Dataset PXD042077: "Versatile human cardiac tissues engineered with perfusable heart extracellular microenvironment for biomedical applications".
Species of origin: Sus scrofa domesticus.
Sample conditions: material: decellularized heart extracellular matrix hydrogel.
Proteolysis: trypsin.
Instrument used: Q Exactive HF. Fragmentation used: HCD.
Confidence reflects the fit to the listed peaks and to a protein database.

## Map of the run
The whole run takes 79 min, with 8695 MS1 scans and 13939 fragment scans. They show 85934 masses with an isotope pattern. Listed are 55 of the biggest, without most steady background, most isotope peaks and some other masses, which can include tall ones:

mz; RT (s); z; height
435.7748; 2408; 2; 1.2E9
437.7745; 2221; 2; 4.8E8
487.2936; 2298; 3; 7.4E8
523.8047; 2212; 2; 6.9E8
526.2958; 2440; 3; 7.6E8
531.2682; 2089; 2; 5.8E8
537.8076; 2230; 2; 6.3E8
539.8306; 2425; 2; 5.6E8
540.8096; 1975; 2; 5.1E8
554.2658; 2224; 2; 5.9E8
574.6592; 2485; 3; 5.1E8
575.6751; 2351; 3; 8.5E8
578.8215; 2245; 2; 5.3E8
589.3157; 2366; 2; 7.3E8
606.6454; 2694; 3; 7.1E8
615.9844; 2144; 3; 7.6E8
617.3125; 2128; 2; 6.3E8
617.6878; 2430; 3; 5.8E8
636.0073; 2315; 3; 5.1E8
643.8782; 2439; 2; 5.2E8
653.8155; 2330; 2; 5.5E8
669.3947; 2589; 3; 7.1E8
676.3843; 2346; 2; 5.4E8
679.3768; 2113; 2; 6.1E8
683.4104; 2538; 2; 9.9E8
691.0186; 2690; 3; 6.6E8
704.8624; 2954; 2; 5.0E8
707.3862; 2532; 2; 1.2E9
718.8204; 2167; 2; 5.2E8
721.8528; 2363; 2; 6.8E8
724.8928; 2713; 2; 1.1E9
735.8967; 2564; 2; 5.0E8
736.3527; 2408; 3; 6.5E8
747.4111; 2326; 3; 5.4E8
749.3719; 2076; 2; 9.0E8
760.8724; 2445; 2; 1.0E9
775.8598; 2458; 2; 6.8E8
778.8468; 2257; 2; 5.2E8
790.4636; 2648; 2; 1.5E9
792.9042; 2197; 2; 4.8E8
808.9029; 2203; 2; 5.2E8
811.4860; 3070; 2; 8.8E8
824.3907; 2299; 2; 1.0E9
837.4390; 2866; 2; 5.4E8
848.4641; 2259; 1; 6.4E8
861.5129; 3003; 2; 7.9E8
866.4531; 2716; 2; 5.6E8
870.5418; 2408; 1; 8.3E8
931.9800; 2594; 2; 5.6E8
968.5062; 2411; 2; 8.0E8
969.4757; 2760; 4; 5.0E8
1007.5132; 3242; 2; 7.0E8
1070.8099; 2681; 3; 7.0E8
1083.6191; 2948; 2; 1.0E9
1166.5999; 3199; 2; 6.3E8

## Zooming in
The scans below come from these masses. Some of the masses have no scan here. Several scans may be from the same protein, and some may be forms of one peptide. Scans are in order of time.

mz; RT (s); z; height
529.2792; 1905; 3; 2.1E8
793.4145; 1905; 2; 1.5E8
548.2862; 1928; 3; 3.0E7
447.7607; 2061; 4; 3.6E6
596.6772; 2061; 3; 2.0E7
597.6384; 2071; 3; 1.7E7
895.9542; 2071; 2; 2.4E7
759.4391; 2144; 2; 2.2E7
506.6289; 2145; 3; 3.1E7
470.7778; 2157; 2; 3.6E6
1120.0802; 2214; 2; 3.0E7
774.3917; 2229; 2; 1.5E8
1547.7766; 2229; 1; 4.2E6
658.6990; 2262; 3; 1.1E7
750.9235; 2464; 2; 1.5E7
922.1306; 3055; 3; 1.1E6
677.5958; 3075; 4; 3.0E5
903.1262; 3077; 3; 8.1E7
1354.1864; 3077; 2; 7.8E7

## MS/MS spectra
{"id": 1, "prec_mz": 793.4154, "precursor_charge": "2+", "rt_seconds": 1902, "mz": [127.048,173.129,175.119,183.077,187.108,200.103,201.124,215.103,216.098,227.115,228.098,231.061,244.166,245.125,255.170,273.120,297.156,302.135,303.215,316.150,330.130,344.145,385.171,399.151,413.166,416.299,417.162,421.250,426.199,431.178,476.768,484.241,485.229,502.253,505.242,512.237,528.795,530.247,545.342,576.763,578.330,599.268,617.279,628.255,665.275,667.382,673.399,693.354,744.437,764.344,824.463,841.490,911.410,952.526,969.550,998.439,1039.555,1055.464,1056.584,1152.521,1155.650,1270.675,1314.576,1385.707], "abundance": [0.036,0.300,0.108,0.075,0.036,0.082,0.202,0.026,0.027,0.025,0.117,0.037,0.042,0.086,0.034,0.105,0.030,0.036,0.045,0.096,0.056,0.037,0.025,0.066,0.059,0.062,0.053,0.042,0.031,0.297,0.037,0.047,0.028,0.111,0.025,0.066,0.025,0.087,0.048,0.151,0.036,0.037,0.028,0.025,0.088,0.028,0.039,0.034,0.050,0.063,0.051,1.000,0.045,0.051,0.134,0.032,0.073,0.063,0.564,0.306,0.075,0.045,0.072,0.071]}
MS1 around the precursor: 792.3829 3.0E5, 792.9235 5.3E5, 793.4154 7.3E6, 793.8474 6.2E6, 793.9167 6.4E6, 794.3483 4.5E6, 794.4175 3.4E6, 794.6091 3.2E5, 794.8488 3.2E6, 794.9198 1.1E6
Peptide: SLDDVSQPAQELKR
Estimated confidence: near certain, 99%
From: a variant or close relative of Collagen alpha-3(VI) chain (COL6A3, A0A8D0XST9)
Assigned peaks: a2 173.13; y1 175.12; VS internal 187.11; AQ internal 200.10; b2 201.12; DV internal 215.10; SQ internal 216.10; DD internal 231.06; QPA internal 297.16; DVS internal 302.14; y2 303.22; b3 316.15; DDV internal 330.13; LDD internal 344.15; b4-H2O 413.17; y3 416.30; DDVS internal 417.16; y7^2 421.25; PAQE internal 426.20; b4 431.18; y8-NH3^2 476.77; a5 502.25; b5-H2O 512.24; y9^2 528.80; b5 530.25; y4 545.34; y10^2 578.33; b6-H2O 599.27; b6 617.28; PAQELK internal 667.38; y5 673.40; y12^2 693.35; y6 744.44; y7-NH3 824.46; y7 841.49; y8-NH3 952.53; y8 969.55; y9-NH3 1039.56; y9 1056.58; b11-H2O 1152.52; y10 1155.65; y11 1270.68; y12 1385.71

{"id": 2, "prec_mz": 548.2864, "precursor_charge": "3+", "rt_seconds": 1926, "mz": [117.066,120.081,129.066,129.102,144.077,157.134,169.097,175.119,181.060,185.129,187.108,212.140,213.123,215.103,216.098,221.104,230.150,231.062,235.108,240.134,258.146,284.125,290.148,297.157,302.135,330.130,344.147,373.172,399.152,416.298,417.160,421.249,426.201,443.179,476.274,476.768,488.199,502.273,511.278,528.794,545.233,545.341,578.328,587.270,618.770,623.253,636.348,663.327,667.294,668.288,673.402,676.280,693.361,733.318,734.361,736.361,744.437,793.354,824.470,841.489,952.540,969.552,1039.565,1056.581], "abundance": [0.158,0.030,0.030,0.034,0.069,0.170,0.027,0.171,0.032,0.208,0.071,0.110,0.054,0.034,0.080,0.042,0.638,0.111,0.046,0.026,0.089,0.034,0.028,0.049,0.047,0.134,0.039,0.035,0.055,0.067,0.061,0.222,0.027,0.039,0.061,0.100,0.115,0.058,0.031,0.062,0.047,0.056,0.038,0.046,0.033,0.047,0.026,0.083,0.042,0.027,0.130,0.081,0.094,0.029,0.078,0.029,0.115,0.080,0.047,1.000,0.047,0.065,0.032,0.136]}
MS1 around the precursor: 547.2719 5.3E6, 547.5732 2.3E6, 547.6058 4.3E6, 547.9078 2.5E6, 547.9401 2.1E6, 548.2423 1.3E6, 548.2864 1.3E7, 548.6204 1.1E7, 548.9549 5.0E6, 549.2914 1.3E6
Against scan 1, this peptide measures about 57.02 Da heavier. Recurring here: that scan's y6, y7, y7^2, y8, y9, y9^2, y10^2 and y12^2. Shifted by that mass: scan 1's b2 to 258.15, b3 to 373.17, b4 to 488.20, b5 to 587.27.
Peptide: (+57.02)-SLDDVSQPAQELKR
Estimated confidence: likely, 75%
Competing matches: none of these (long shot, 25%)
From: a variant or close relative of Collagen alpha-3(VI) chain (COL6A3, A0A8D0XST9), if the peptide is right
Assigned peaks: a1 117.07; PA internal 169.10; y1 175.12; VS internal 187.11; DV internal 215.10; SQ internal 216.10; a2 230.15; DD internal 231.06; b2-H2O 240.13; b2 258.15; DVS-H2O internal 284.13; QPA internal 297.16; DVS internal 302.14; DDV internal 330.13; LDD internal 344.15; b3 373.17; y3 416.30; DDVS internal 417.16; y7^2 421.25; PAQE internal 426.20; y8-H2O^2 476.27; y8-NH3^2 476.77; b4 488.20; y9^2 528.79; y4 545.34; y10^2 578.33; b5 587.27; y5 673.40; y12^2 693.36; y6 744.44; y7-NH3 824.47; y7 841.49; y8 969.55; y9 1056.58

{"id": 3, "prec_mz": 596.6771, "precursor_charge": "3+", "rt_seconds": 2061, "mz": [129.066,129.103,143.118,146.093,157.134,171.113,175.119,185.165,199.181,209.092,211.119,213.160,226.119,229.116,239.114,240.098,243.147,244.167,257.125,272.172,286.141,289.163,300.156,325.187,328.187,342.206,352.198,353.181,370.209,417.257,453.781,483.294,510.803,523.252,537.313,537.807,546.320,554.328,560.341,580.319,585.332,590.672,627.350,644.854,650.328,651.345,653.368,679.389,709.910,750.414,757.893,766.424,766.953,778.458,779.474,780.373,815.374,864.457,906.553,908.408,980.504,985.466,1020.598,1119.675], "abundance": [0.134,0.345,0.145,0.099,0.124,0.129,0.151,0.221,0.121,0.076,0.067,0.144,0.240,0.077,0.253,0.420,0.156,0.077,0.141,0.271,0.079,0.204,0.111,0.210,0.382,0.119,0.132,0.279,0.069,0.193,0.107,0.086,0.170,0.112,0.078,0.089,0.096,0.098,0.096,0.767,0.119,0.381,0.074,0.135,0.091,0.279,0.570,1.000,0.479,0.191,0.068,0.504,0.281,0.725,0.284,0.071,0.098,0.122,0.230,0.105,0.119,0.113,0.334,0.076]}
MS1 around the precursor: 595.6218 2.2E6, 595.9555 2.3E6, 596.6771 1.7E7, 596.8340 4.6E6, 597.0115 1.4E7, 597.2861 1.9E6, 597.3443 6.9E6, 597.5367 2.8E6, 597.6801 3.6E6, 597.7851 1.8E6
Peptide: QQIIDAVNKVVYKGGR
Estimated confidence: near certain, 99%
From: a variant or close relative of Collagen alpha-3(VI) chain (COL6A3, A0A8D0XST9)
Assigned peaks: AV-CO internal 143.12; AV internal 171.11; y1 175.12; b2-H2O 239.11; b2-NH3 240.10; NK internal 243.15; b2 257.13; DAV internal 286.14; y3 289.16; IDA internal 300.16; b3-H2O 352.20; b3-NH3 353.18; b3 370.21; y4 417.26; y8^2 453.78; b4 483.29; y9^2 510.80; b10-H2O^2 546.32; y10^2 560.34; y5 580.32; prec-H2O^3 590.67; y12-NH3^2 644.85; b6-H2O 651.35; y12^2 653.37; y6 679.39; y13^2 709.91; b7-H2O 750.41; y7 778.46; b8-H2O 864.46; y8 906.55; y9 1020.60; y10 1119.68

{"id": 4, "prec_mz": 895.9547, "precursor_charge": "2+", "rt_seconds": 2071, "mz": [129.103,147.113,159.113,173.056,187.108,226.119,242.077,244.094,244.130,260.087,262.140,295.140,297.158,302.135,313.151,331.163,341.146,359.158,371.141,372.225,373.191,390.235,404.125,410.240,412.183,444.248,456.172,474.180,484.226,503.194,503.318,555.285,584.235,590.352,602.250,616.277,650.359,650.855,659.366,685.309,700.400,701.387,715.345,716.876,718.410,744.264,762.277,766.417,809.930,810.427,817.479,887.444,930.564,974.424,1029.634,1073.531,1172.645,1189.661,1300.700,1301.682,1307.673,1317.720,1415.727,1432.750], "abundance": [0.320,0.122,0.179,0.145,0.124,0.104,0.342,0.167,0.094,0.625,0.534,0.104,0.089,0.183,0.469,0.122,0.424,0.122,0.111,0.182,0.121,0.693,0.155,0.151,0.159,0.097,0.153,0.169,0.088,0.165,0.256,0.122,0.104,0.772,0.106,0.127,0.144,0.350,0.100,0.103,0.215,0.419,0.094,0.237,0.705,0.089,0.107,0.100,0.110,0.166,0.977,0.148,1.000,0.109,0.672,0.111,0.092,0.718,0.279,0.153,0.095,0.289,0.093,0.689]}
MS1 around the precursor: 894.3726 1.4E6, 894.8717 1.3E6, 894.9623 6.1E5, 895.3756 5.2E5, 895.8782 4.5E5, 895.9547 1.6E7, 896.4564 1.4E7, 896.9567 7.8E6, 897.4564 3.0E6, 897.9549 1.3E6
Peptide: GDSVDQC(+57.02)VLVQSIKDK
Estimated confidence: near certain, 99%
From: a variant or close relative of Collagen alpha-3(VI) chain (COL6A3, A0A8D0XST9)
Assigned peaks: y1-H2O 129.10; y1 147.11; SV-CO internal 159.11; b2 173.06; SV internal 187.11; b3-H2O 242.08; DQ internal 244.09; y2-H2O 244.13; b3 260.09; y2 262.14; DSV internal 302.14; a4 331.16; b4-H2O 341.15; b4 359.16; y3-H2O 372.23; C(+57.02)VL internal 373.19; y3 390.24; DQC(+57.02) internal 404.13; SIKD internal 444.25; b5-H2O 456.17; b5 474.18; VDQC(+57.02) internal 503.19; y4 503.32; b6-H2O 584.24; y5 590.35; b6 602.25; y11-H2O^2 650.36; y11-NH3^2 650.86; y11^2 659.37; y6-H2O 700.40; y6-NH3 701.39; y12^2 716.88; y6 718.41; b7-H2O 744.26; b7 762.28; y13^2 766.42; y14^2 809.93; y14^2 M+1 810.43; y7 817.48; prec-NH3^2 887.44; y8 930.56; b9 974.42; y9 1029.63; y10-NH3 1172.65; y10 1189.66; y11-NH3 1300.70; y11 1317.72; y12-NH3 1415.73; y12 1432.75

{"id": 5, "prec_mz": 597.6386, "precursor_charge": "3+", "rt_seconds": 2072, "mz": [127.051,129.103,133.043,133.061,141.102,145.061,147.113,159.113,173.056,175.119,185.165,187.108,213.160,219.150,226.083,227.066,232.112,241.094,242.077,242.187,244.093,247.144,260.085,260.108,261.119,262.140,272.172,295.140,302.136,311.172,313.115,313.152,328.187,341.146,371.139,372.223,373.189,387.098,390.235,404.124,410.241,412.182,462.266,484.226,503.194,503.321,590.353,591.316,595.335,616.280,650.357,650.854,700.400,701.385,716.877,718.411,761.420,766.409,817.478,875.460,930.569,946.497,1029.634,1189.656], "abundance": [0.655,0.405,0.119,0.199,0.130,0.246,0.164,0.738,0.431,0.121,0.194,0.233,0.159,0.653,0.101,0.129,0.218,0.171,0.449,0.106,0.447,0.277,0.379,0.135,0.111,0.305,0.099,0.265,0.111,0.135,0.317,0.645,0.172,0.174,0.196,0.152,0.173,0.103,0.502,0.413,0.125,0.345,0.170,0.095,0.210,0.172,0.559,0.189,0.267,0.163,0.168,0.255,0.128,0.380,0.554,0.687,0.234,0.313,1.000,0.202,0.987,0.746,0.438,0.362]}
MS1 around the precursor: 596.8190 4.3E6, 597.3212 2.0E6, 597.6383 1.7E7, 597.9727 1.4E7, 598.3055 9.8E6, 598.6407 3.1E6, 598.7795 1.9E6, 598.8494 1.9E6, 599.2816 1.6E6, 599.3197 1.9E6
Same neutral mass as scan 4, at another charge and at about the same time. Recurring here: that scan's y5, y6, y7, y8, y9, y10, y12^2 and y13^2.
Peptide: GDSVDQC(+57.02)VLVQSIKDK
Estimated confidence: near certain, 99%
From: a variant or close relative of Collagen alpha-3(VI) chain (COL6A3, A0A8D0XST9)
Assigned peaks: y1-H2O 129.10; immonium C(cam) 133.04; a2 145.06; y1 147.11; b2 173.06; VL-CO internal 185.17; y3-NH3^2 187.11; VL internal 213.16; C(+57.02)V-CO internal 232.11; b3-H2O 242.08; IK internal 242.19; DQ internal 244.09; b3 260.09; C(+57.02)V internal 260.11; y2 262.14; DSV internal 302.14; b4-H2O 341.15; y3-H2O 372.22; C(+57.02)VL internal 373.19; y3 390.24; DQC(+57.02) internal 404.12; VDQC(+57.02) internal 503.19; y4 503.32; y5 590.35; y10^2 595.34; y11-H2O^2 650.36; y11-NH3^2 650.85; y6-H2O 700.40; y6-NH3 701.39; y12^2 716.88; y6 718.41; y13^2 766.41; y7 817.48; y8 930.57; y9 1029.63; y10 1189.66

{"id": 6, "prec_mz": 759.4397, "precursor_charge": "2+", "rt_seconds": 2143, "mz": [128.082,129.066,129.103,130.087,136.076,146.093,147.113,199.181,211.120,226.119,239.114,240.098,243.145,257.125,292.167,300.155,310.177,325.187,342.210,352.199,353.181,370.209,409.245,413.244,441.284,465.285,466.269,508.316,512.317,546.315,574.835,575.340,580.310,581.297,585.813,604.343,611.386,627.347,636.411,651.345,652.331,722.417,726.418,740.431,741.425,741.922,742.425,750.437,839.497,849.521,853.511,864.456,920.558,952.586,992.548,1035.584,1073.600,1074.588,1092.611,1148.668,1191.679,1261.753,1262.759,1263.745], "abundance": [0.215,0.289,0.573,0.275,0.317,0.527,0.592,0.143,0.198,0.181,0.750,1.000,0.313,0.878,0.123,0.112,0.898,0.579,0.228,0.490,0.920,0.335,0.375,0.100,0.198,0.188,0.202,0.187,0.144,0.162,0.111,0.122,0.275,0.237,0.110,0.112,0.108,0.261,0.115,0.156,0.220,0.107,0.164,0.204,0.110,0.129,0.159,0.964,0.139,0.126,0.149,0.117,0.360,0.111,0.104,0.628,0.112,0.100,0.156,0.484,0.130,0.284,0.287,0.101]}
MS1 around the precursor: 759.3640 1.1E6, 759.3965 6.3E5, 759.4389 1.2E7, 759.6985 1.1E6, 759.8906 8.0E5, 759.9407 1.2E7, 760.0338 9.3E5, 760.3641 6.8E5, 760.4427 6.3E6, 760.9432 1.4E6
Compared with scan 3, this peptide measures about 270.14 Da lighter. Recurring here: that scan's b2 and b3. Shifted by that mass: scan 3's y4 to 147.11 (y1 here), y5 to 310.18 (y2 here), y6 to 409.25 (y3 here), y7 to 508.32 (y4 here), y8 to 636.41 (y5 here).
Peptide: QQIIDAVNKVVYK
Estimated confidence: near certain, 99%
From: a variant or close relative of Collagen alpha-3(VI) chain (COL6A3, A0A8D0XST9)
Assigned peaks: y1-H2O 129.10; y1-NH3 130.09; immonium Y 136.08; y1 147.11; b2-H2O 239.11; b2-NH3 240.10; NK internal 243.15; b2 257.13; y2-H2O 292.17; IDA internal 300.16; y2 310.18; a3 342.21; b3-H2O 352.20; b3-NH3 353.18; b3 370.21; y3 409.25; VNKV internal 441.28; b4-H2O 465.29; b4-NH3 466.27; y4 508.32; b10-H2O^2 546.32; y10^2 574.84; y10^2 M+1 575.34; b5-H2O 580.31; b5-NH3 581.30; y5 636.41; b6-H2O 651.35; b6-NH3 652.33; y7 849.52; b8-H2O 864.46; y8 920.56; b9-H2O 992.55; y9 1035.58; b10-NH3 1092.61; y10 1148.67; b11-NH3 1191.68; y11 1261.75; y11 M+1 1262.76

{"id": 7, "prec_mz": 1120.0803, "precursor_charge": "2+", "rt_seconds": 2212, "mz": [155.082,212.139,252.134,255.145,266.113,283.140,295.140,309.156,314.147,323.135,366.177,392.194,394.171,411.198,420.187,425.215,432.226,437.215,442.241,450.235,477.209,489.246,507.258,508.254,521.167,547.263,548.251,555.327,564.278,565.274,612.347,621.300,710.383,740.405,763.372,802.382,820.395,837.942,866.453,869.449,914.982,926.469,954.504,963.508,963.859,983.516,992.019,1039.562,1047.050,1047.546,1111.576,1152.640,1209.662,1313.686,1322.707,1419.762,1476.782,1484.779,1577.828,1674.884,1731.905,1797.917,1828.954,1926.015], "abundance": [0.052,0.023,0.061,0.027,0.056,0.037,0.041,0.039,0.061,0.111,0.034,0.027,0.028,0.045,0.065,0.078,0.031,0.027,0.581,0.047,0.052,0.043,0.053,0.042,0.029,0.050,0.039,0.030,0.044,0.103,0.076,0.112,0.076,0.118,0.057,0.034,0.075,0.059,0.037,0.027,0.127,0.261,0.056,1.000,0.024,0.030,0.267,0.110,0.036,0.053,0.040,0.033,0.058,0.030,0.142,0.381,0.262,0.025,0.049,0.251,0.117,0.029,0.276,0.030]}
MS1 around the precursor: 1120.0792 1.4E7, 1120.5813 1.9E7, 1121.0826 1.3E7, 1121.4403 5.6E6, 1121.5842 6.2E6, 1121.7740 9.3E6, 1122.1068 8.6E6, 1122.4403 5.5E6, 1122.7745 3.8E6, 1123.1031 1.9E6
Peptide: GAQGPPGPTGPP(+15.99)GLIGEQGIP(+15.99)GPR
Estimated confidence: likely, 75%
Competing matches: none of these (long shot, 25%)
From: a variant or close relative of Collagen alpha-3(VI) chain (COL6A3, A0A8D0XST9), if the peptide is right
Assigned peaks: GP internal 155.08; GPP internal 252.13; y2-NH3 255.15; QGP internal 283.14; GPPG internal 309.16; b4 314.15; b5-NH3 394.17; b5 411.20; y4-NH3 425.22; y4 442.24; PPGPT internal 450.24; PPGPTG internal 507.26; b6 508.25; b7-H2O 547.26; b7-NH3 548.25; y5 555.33; b7 565.27; y6 612.35; y14^2 710.38; y7 740.41; b9 763.37; b10-H2O 802.38; b10 820.40; y17^2 837.94; y18^2 866.45; y8 869.45; y19^2 914.98; y9 926.47; y20-H2O^2 954.50; y20^2 963.51; y21^2 992.02; y10 1039.56; y22-H2O^2 1047.05; y22-H2O^2 M+1 1047.55; y11 1152.64; y12 1209.66; b15 1313.69; y13 1322.71; y14 1419.76; y15 1476.78; y16 1577.83; y17 1674.88; y18 1731.91; b20 1797.92; y19 1828.95; y20 1926.02

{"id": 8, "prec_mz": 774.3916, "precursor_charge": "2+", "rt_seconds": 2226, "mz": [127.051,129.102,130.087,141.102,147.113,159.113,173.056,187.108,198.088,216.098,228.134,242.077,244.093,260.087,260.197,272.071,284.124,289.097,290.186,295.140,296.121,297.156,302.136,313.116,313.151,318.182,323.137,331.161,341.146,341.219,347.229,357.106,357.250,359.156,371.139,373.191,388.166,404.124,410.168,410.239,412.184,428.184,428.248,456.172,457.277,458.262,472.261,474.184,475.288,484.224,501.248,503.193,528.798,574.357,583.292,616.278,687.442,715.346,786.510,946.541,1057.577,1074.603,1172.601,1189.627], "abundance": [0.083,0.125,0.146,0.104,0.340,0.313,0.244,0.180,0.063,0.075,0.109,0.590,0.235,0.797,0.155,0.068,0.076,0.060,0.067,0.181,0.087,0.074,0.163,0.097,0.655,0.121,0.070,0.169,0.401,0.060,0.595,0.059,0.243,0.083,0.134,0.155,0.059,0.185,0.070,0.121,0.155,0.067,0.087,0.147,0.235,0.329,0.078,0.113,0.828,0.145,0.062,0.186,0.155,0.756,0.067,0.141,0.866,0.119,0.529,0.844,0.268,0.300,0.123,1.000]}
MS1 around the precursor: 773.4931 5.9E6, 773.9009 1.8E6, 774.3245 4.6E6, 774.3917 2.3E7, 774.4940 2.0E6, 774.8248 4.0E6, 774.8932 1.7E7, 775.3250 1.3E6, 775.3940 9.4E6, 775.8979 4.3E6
Relative to scan 5, this peptide measures about 243.13 Da lighter. The peaks in common include scan 5's b2, b3 and y1. Moved by the same mass: scan 5's y4 to 260.20 (y2 here), y5 to 347.23 (y3 here), y6 to 475.29 (y4 here), y7 to 574.36 (y5 here), y8 to 687.44 (y6 here).
Peptide: GDSVDQC(+57.02)VLVQSIK
Estimated confidence: near certain, 99%
From: a variant or close relative of Collagen alpha-3(VI) chain (COL6A3, A0A8D0XST9)
Assigned peaks: y1-H2O 129.10; y1-NH3 130.09; y1 147.11; SV-CO internal 159.11; b2 173.06; SV internal 187.11; QS-H2O internal 198.09; QS internal 216.10; VQ internal 228.13; b3-H2O 242.08; DQ internal 244.09; b3 260.09; y2 260.20; DSV-H2O internal 284.12; QC(+57.02) internal 289.10; DSV internal 302.14; a4 331.16; b4-H2O 341.15; LVQ internal 341.22; y3 347.23; b4 359.16; C(+57.02)VL internal 373.19; QC(+57.02)V internal 388.17; DQC(+57.02) internal 404.12; LVQS internal 428.25; b5-H2O 456.17; y4-H2O 457.28; y4-NH3 458.26; C(+57.02)VLV internal 472.26; b5 474.18; y4 475.29; QC(+57.02)VL internal 501.25; VDQC(+57.02) internal 503.19; y9-H2O^2 528.80; y5 574.36; y6 687.44; y7 786.51; y8 946.54; y9-NH3 1057.58; y9 1074.60; y10-NH3 1172.60; y10 1189.63

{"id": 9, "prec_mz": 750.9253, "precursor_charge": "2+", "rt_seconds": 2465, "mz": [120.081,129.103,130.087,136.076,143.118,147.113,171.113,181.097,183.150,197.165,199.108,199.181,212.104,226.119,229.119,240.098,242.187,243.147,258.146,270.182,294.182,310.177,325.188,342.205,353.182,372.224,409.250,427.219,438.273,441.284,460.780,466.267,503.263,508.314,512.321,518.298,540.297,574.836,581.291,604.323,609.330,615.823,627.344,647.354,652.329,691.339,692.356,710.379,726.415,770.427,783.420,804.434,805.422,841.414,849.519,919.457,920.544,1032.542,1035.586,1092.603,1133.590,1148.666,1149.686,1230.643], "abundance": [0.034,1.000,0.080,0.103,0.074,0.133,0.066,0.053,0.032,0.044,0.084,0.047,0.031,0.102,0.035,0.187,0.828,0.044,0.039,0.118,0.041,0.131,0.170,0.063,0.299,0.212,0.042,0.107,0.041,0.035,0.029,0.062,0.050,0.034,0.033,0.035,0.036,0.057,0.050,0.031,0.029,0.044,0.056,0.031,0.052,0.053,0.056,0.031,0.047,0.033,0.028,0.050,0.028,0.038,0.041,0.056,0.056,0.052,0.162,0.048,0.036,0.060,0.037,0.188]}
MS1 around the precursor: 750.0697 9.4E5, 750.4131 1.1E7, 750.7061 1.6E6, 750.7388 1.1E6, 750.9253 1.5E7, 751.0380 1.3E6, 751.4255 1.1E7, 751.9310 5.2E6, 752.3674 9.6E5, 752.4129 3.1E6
Compared with scan 6, this peptide measures about 17.03 Da lighter. Recurring here: that scan's y1, y2, y3, y4, y7, y9, y10 and y10^2. Moved by the same mass: scan 6's b2 to 240.10, b3 to 353.18.
Peptide: (-17.03)-QQIIDAVNKVVYK
Estimated confidence: near certain, 99%
From: a variant or close relative of Collagen alpha-3(VI) chain (COL6A3, A0A8D0XST9)
Assigned peaks: y1-H2O 129.10; y1-NH3 130.09; immonium Y 136.08; y1 147.11; a2 212.10; b2 240.10; y2 310.18; a3 325.19; IID internal 342.21; b3 353.18; y3 409.25; a4 438.27; VNKV internal 441.28; y8^2 460.78; b4 466.27; y4 508.31; y9^2 518.30; y10^2 574.84; b5 581.29; b6 652.33; y7 849.52; y9 1035.59; b10 1092.60; y10 1148.67

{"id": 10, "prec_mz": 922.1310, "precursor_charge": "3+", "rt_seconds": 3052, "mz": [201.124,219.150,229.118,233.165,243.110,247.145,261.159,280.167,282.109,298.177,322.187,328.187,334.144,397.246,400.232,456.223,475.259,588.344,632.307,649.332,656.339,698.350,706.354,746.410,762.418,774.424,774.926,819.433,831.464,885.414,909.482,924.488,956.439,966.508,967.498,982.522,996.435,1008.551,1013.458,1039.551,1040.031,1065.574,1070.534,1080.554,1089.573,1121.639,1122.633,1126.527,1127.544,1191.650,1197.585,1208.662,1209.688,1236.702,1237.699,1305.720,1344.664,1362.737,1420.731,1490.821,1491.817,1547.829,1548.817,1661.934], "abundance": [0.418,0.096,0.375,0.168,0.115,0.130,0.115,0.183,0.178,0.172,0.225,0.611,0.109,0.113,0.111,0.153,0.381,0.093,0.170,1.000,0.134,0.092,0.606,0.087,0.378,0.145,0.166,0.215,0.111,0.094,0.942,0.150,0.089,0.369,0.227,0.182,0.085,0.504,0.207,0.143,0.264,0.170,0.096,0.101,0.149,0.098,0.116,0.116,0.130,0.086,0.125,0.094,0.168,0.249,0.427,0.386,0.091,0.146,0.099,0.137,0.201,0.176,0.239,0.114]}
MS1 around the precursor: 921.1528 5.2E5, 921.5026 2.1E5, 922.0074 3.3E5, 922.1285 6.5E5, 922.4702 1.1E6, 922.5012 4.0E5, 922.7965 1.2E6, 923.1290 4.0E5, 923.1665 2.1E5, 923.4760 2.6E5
Peptide: AANQAELEE(+57.02)IAFDPSLVFIPTEFR
Estimated confidence: long shot, 35%
Competing matches: AANQAELE(+57.02)EIAFDPSLVFIPTEFR (long shot, 35%); none of these (long shot, 30%)
From: a variant or close relative of Collagen alpha-3(VI) chain (COL6A3, A0A8D0XST9), if the peptide is right
Assigned peaks, assuming the first: PSL-H2O internal 280.17; PSL internal 298.18; y2 322.19; PSLV internal 397.25; b5 456.22; y5-NH3 632.31; y5 649.33; b7 698.35; y6 762.42; y7 909.48; b9-NH3 996.44; y8 1008.55; b9 1013.46; y9 1121.64; y9 M+1 1122.63; b10 1126.53; y10-NH3 1191.65; b11 1197.59; y10 1208.66; y11 1305.72; b12 1344.66; y12 1420.73

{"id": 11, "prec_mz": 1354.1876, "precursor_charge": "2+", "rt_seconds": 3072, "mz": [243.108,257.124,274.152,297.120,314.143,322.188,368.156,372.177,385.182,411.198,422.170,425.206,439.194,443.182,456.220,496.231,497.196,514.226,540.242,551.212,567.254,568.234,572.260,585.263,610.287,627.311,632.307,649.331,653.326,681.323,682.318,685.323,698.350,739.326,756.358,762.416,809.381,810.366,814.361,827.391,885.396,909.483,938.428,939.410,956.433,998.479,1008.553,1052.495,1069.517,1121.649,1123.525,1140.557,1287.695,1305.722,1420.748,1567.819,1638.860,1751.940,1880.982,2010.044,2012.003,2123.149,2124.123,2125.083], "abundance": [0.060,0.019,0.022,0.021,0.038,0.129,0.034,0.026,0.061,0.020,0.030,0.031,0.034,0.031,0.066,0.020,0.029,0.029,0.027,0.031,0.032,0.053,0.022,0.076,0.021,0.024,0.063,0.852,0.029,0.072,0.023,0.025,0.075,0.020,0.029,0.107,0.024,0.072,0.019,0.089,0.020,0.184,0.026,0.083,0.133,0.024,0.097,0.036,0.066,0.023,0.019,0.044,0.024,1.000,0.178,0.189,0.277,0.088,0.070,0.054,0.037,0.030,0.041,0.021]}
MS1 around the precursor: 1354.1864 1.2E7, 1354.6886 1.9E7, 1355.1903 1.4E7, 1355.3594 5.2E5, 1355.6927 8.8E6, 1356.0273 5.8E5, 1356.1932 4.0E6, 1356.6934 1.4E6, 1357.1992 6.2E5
Peptide: AANQAELEEIAFDPSLVFIPTEFR
Estimated confidence: near certain, 99%
From: a variant or close relative of Collagen alpha-3(VI) chain (COL6A3, A0A8D0XST9)
Assigned peaks: NQ internal 243.11; b3 257.12; y2 322.19; b4-NH3 368.16; ELE internal 372.18; b4 385.18; b5-NH3 439.19; b5 456.22; b6-H2O 567.25; b6-NH3 568.23; b6 585.26; y5-NH3 632.31; y5 649.33; b7-NH3 681.32; b7 698.35; y6 762.42; b8-H2O 809.38; b8-NH3 810.37; b8 827.39; y7 909.48; b9-H2O 938.43; b9-NH3 939.41; b9 956.43; y8 1008.55; b10-NH3 1052.50; b10 1069.52; b11-NH3 1123.53; b11 1140.56; y11 1305.72; y12 1420.75; y13 1567.82; y14 1638.86; y15 1751.94; y16 1880.98

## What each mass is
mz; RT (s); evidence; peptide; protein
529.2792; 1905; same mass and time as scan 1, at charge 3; SLDDVSQPAQELKR; a variant or close relative of COL6A3
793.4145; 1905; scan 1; SLDDVSQPAQELKR; a variant or close relative of COL6A3
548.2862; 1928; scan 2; (+57.02)-SLDDVSQPAQELKR (uncertain); a variant or close relative of COL6A3, if the peptide is right
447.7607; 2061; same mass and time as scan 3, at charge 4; QQIIDAVNKVVYKGGR; a variant or close relative of COL6A3
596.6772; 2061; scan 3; QQIIDAVNKVVYKGGR; a variant or close relative of COL6A3
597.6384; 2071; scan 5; GDSVDQC(+57.02)VLVQSIKDK; a variant or close relative of COL6A3
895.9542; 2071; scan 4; GDSVDQC(+57.02)VLVQSIKDK; a variant or close relative of COL6A3
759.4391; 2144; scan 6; QQIIDAVNKVVYK; a variant or close relative of COL6A3
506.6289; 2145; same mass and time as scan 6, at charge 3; QQIIDAVNKVVYK; a variant or close relative of COL6A3
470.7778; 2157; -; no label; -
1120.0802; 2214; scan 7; GAQGPPGPTGPP(+15.99)GLIGEQGIP(+15.99)GPR (uncertain); a variant or close relative of COL6A3, if the peptide is right
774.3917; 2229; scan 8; GDSVDQC(+57.02)VLVQSIK; a variant or close relative of COL6A3
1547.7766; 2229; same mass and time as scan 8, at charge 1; GDSVDQC(+57.02)VLVQSIK; a variant or close relative of COL6A3
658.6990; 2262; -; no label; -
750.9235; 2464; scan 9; (-17.03)-QQIIDAVNKVVYK; a variant or close relative of COL6A3
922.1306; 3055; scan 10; AANQAELEE(+57.02)IAFDPSLVFIPTEFR (only a guess); a variant or close relative of COL6A3, if the peptide is right
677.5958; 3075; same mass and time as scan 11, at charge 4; AANQAELEEIAFDPSLVFIPTEFR; a variant or close relative of COL6A3
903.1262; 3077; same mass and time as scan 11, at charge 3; AANQAELEEIAFDPSLVFIPTEFR; a variant or close relative of COL6A3
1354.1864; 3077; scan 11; AANQAELEEIAFDPSLVFIPTEFR; a variant or close relative of COL6A3

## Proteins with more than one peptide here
- Scans 1, 3, 4, 5, 6, 8, 9 and 11: 6 peptides of Collagen alpha-3(VI) chain (COL6A3, A0A8D0XST9) or of its close relatives. Scans 2, 7 and 10 may belong here too.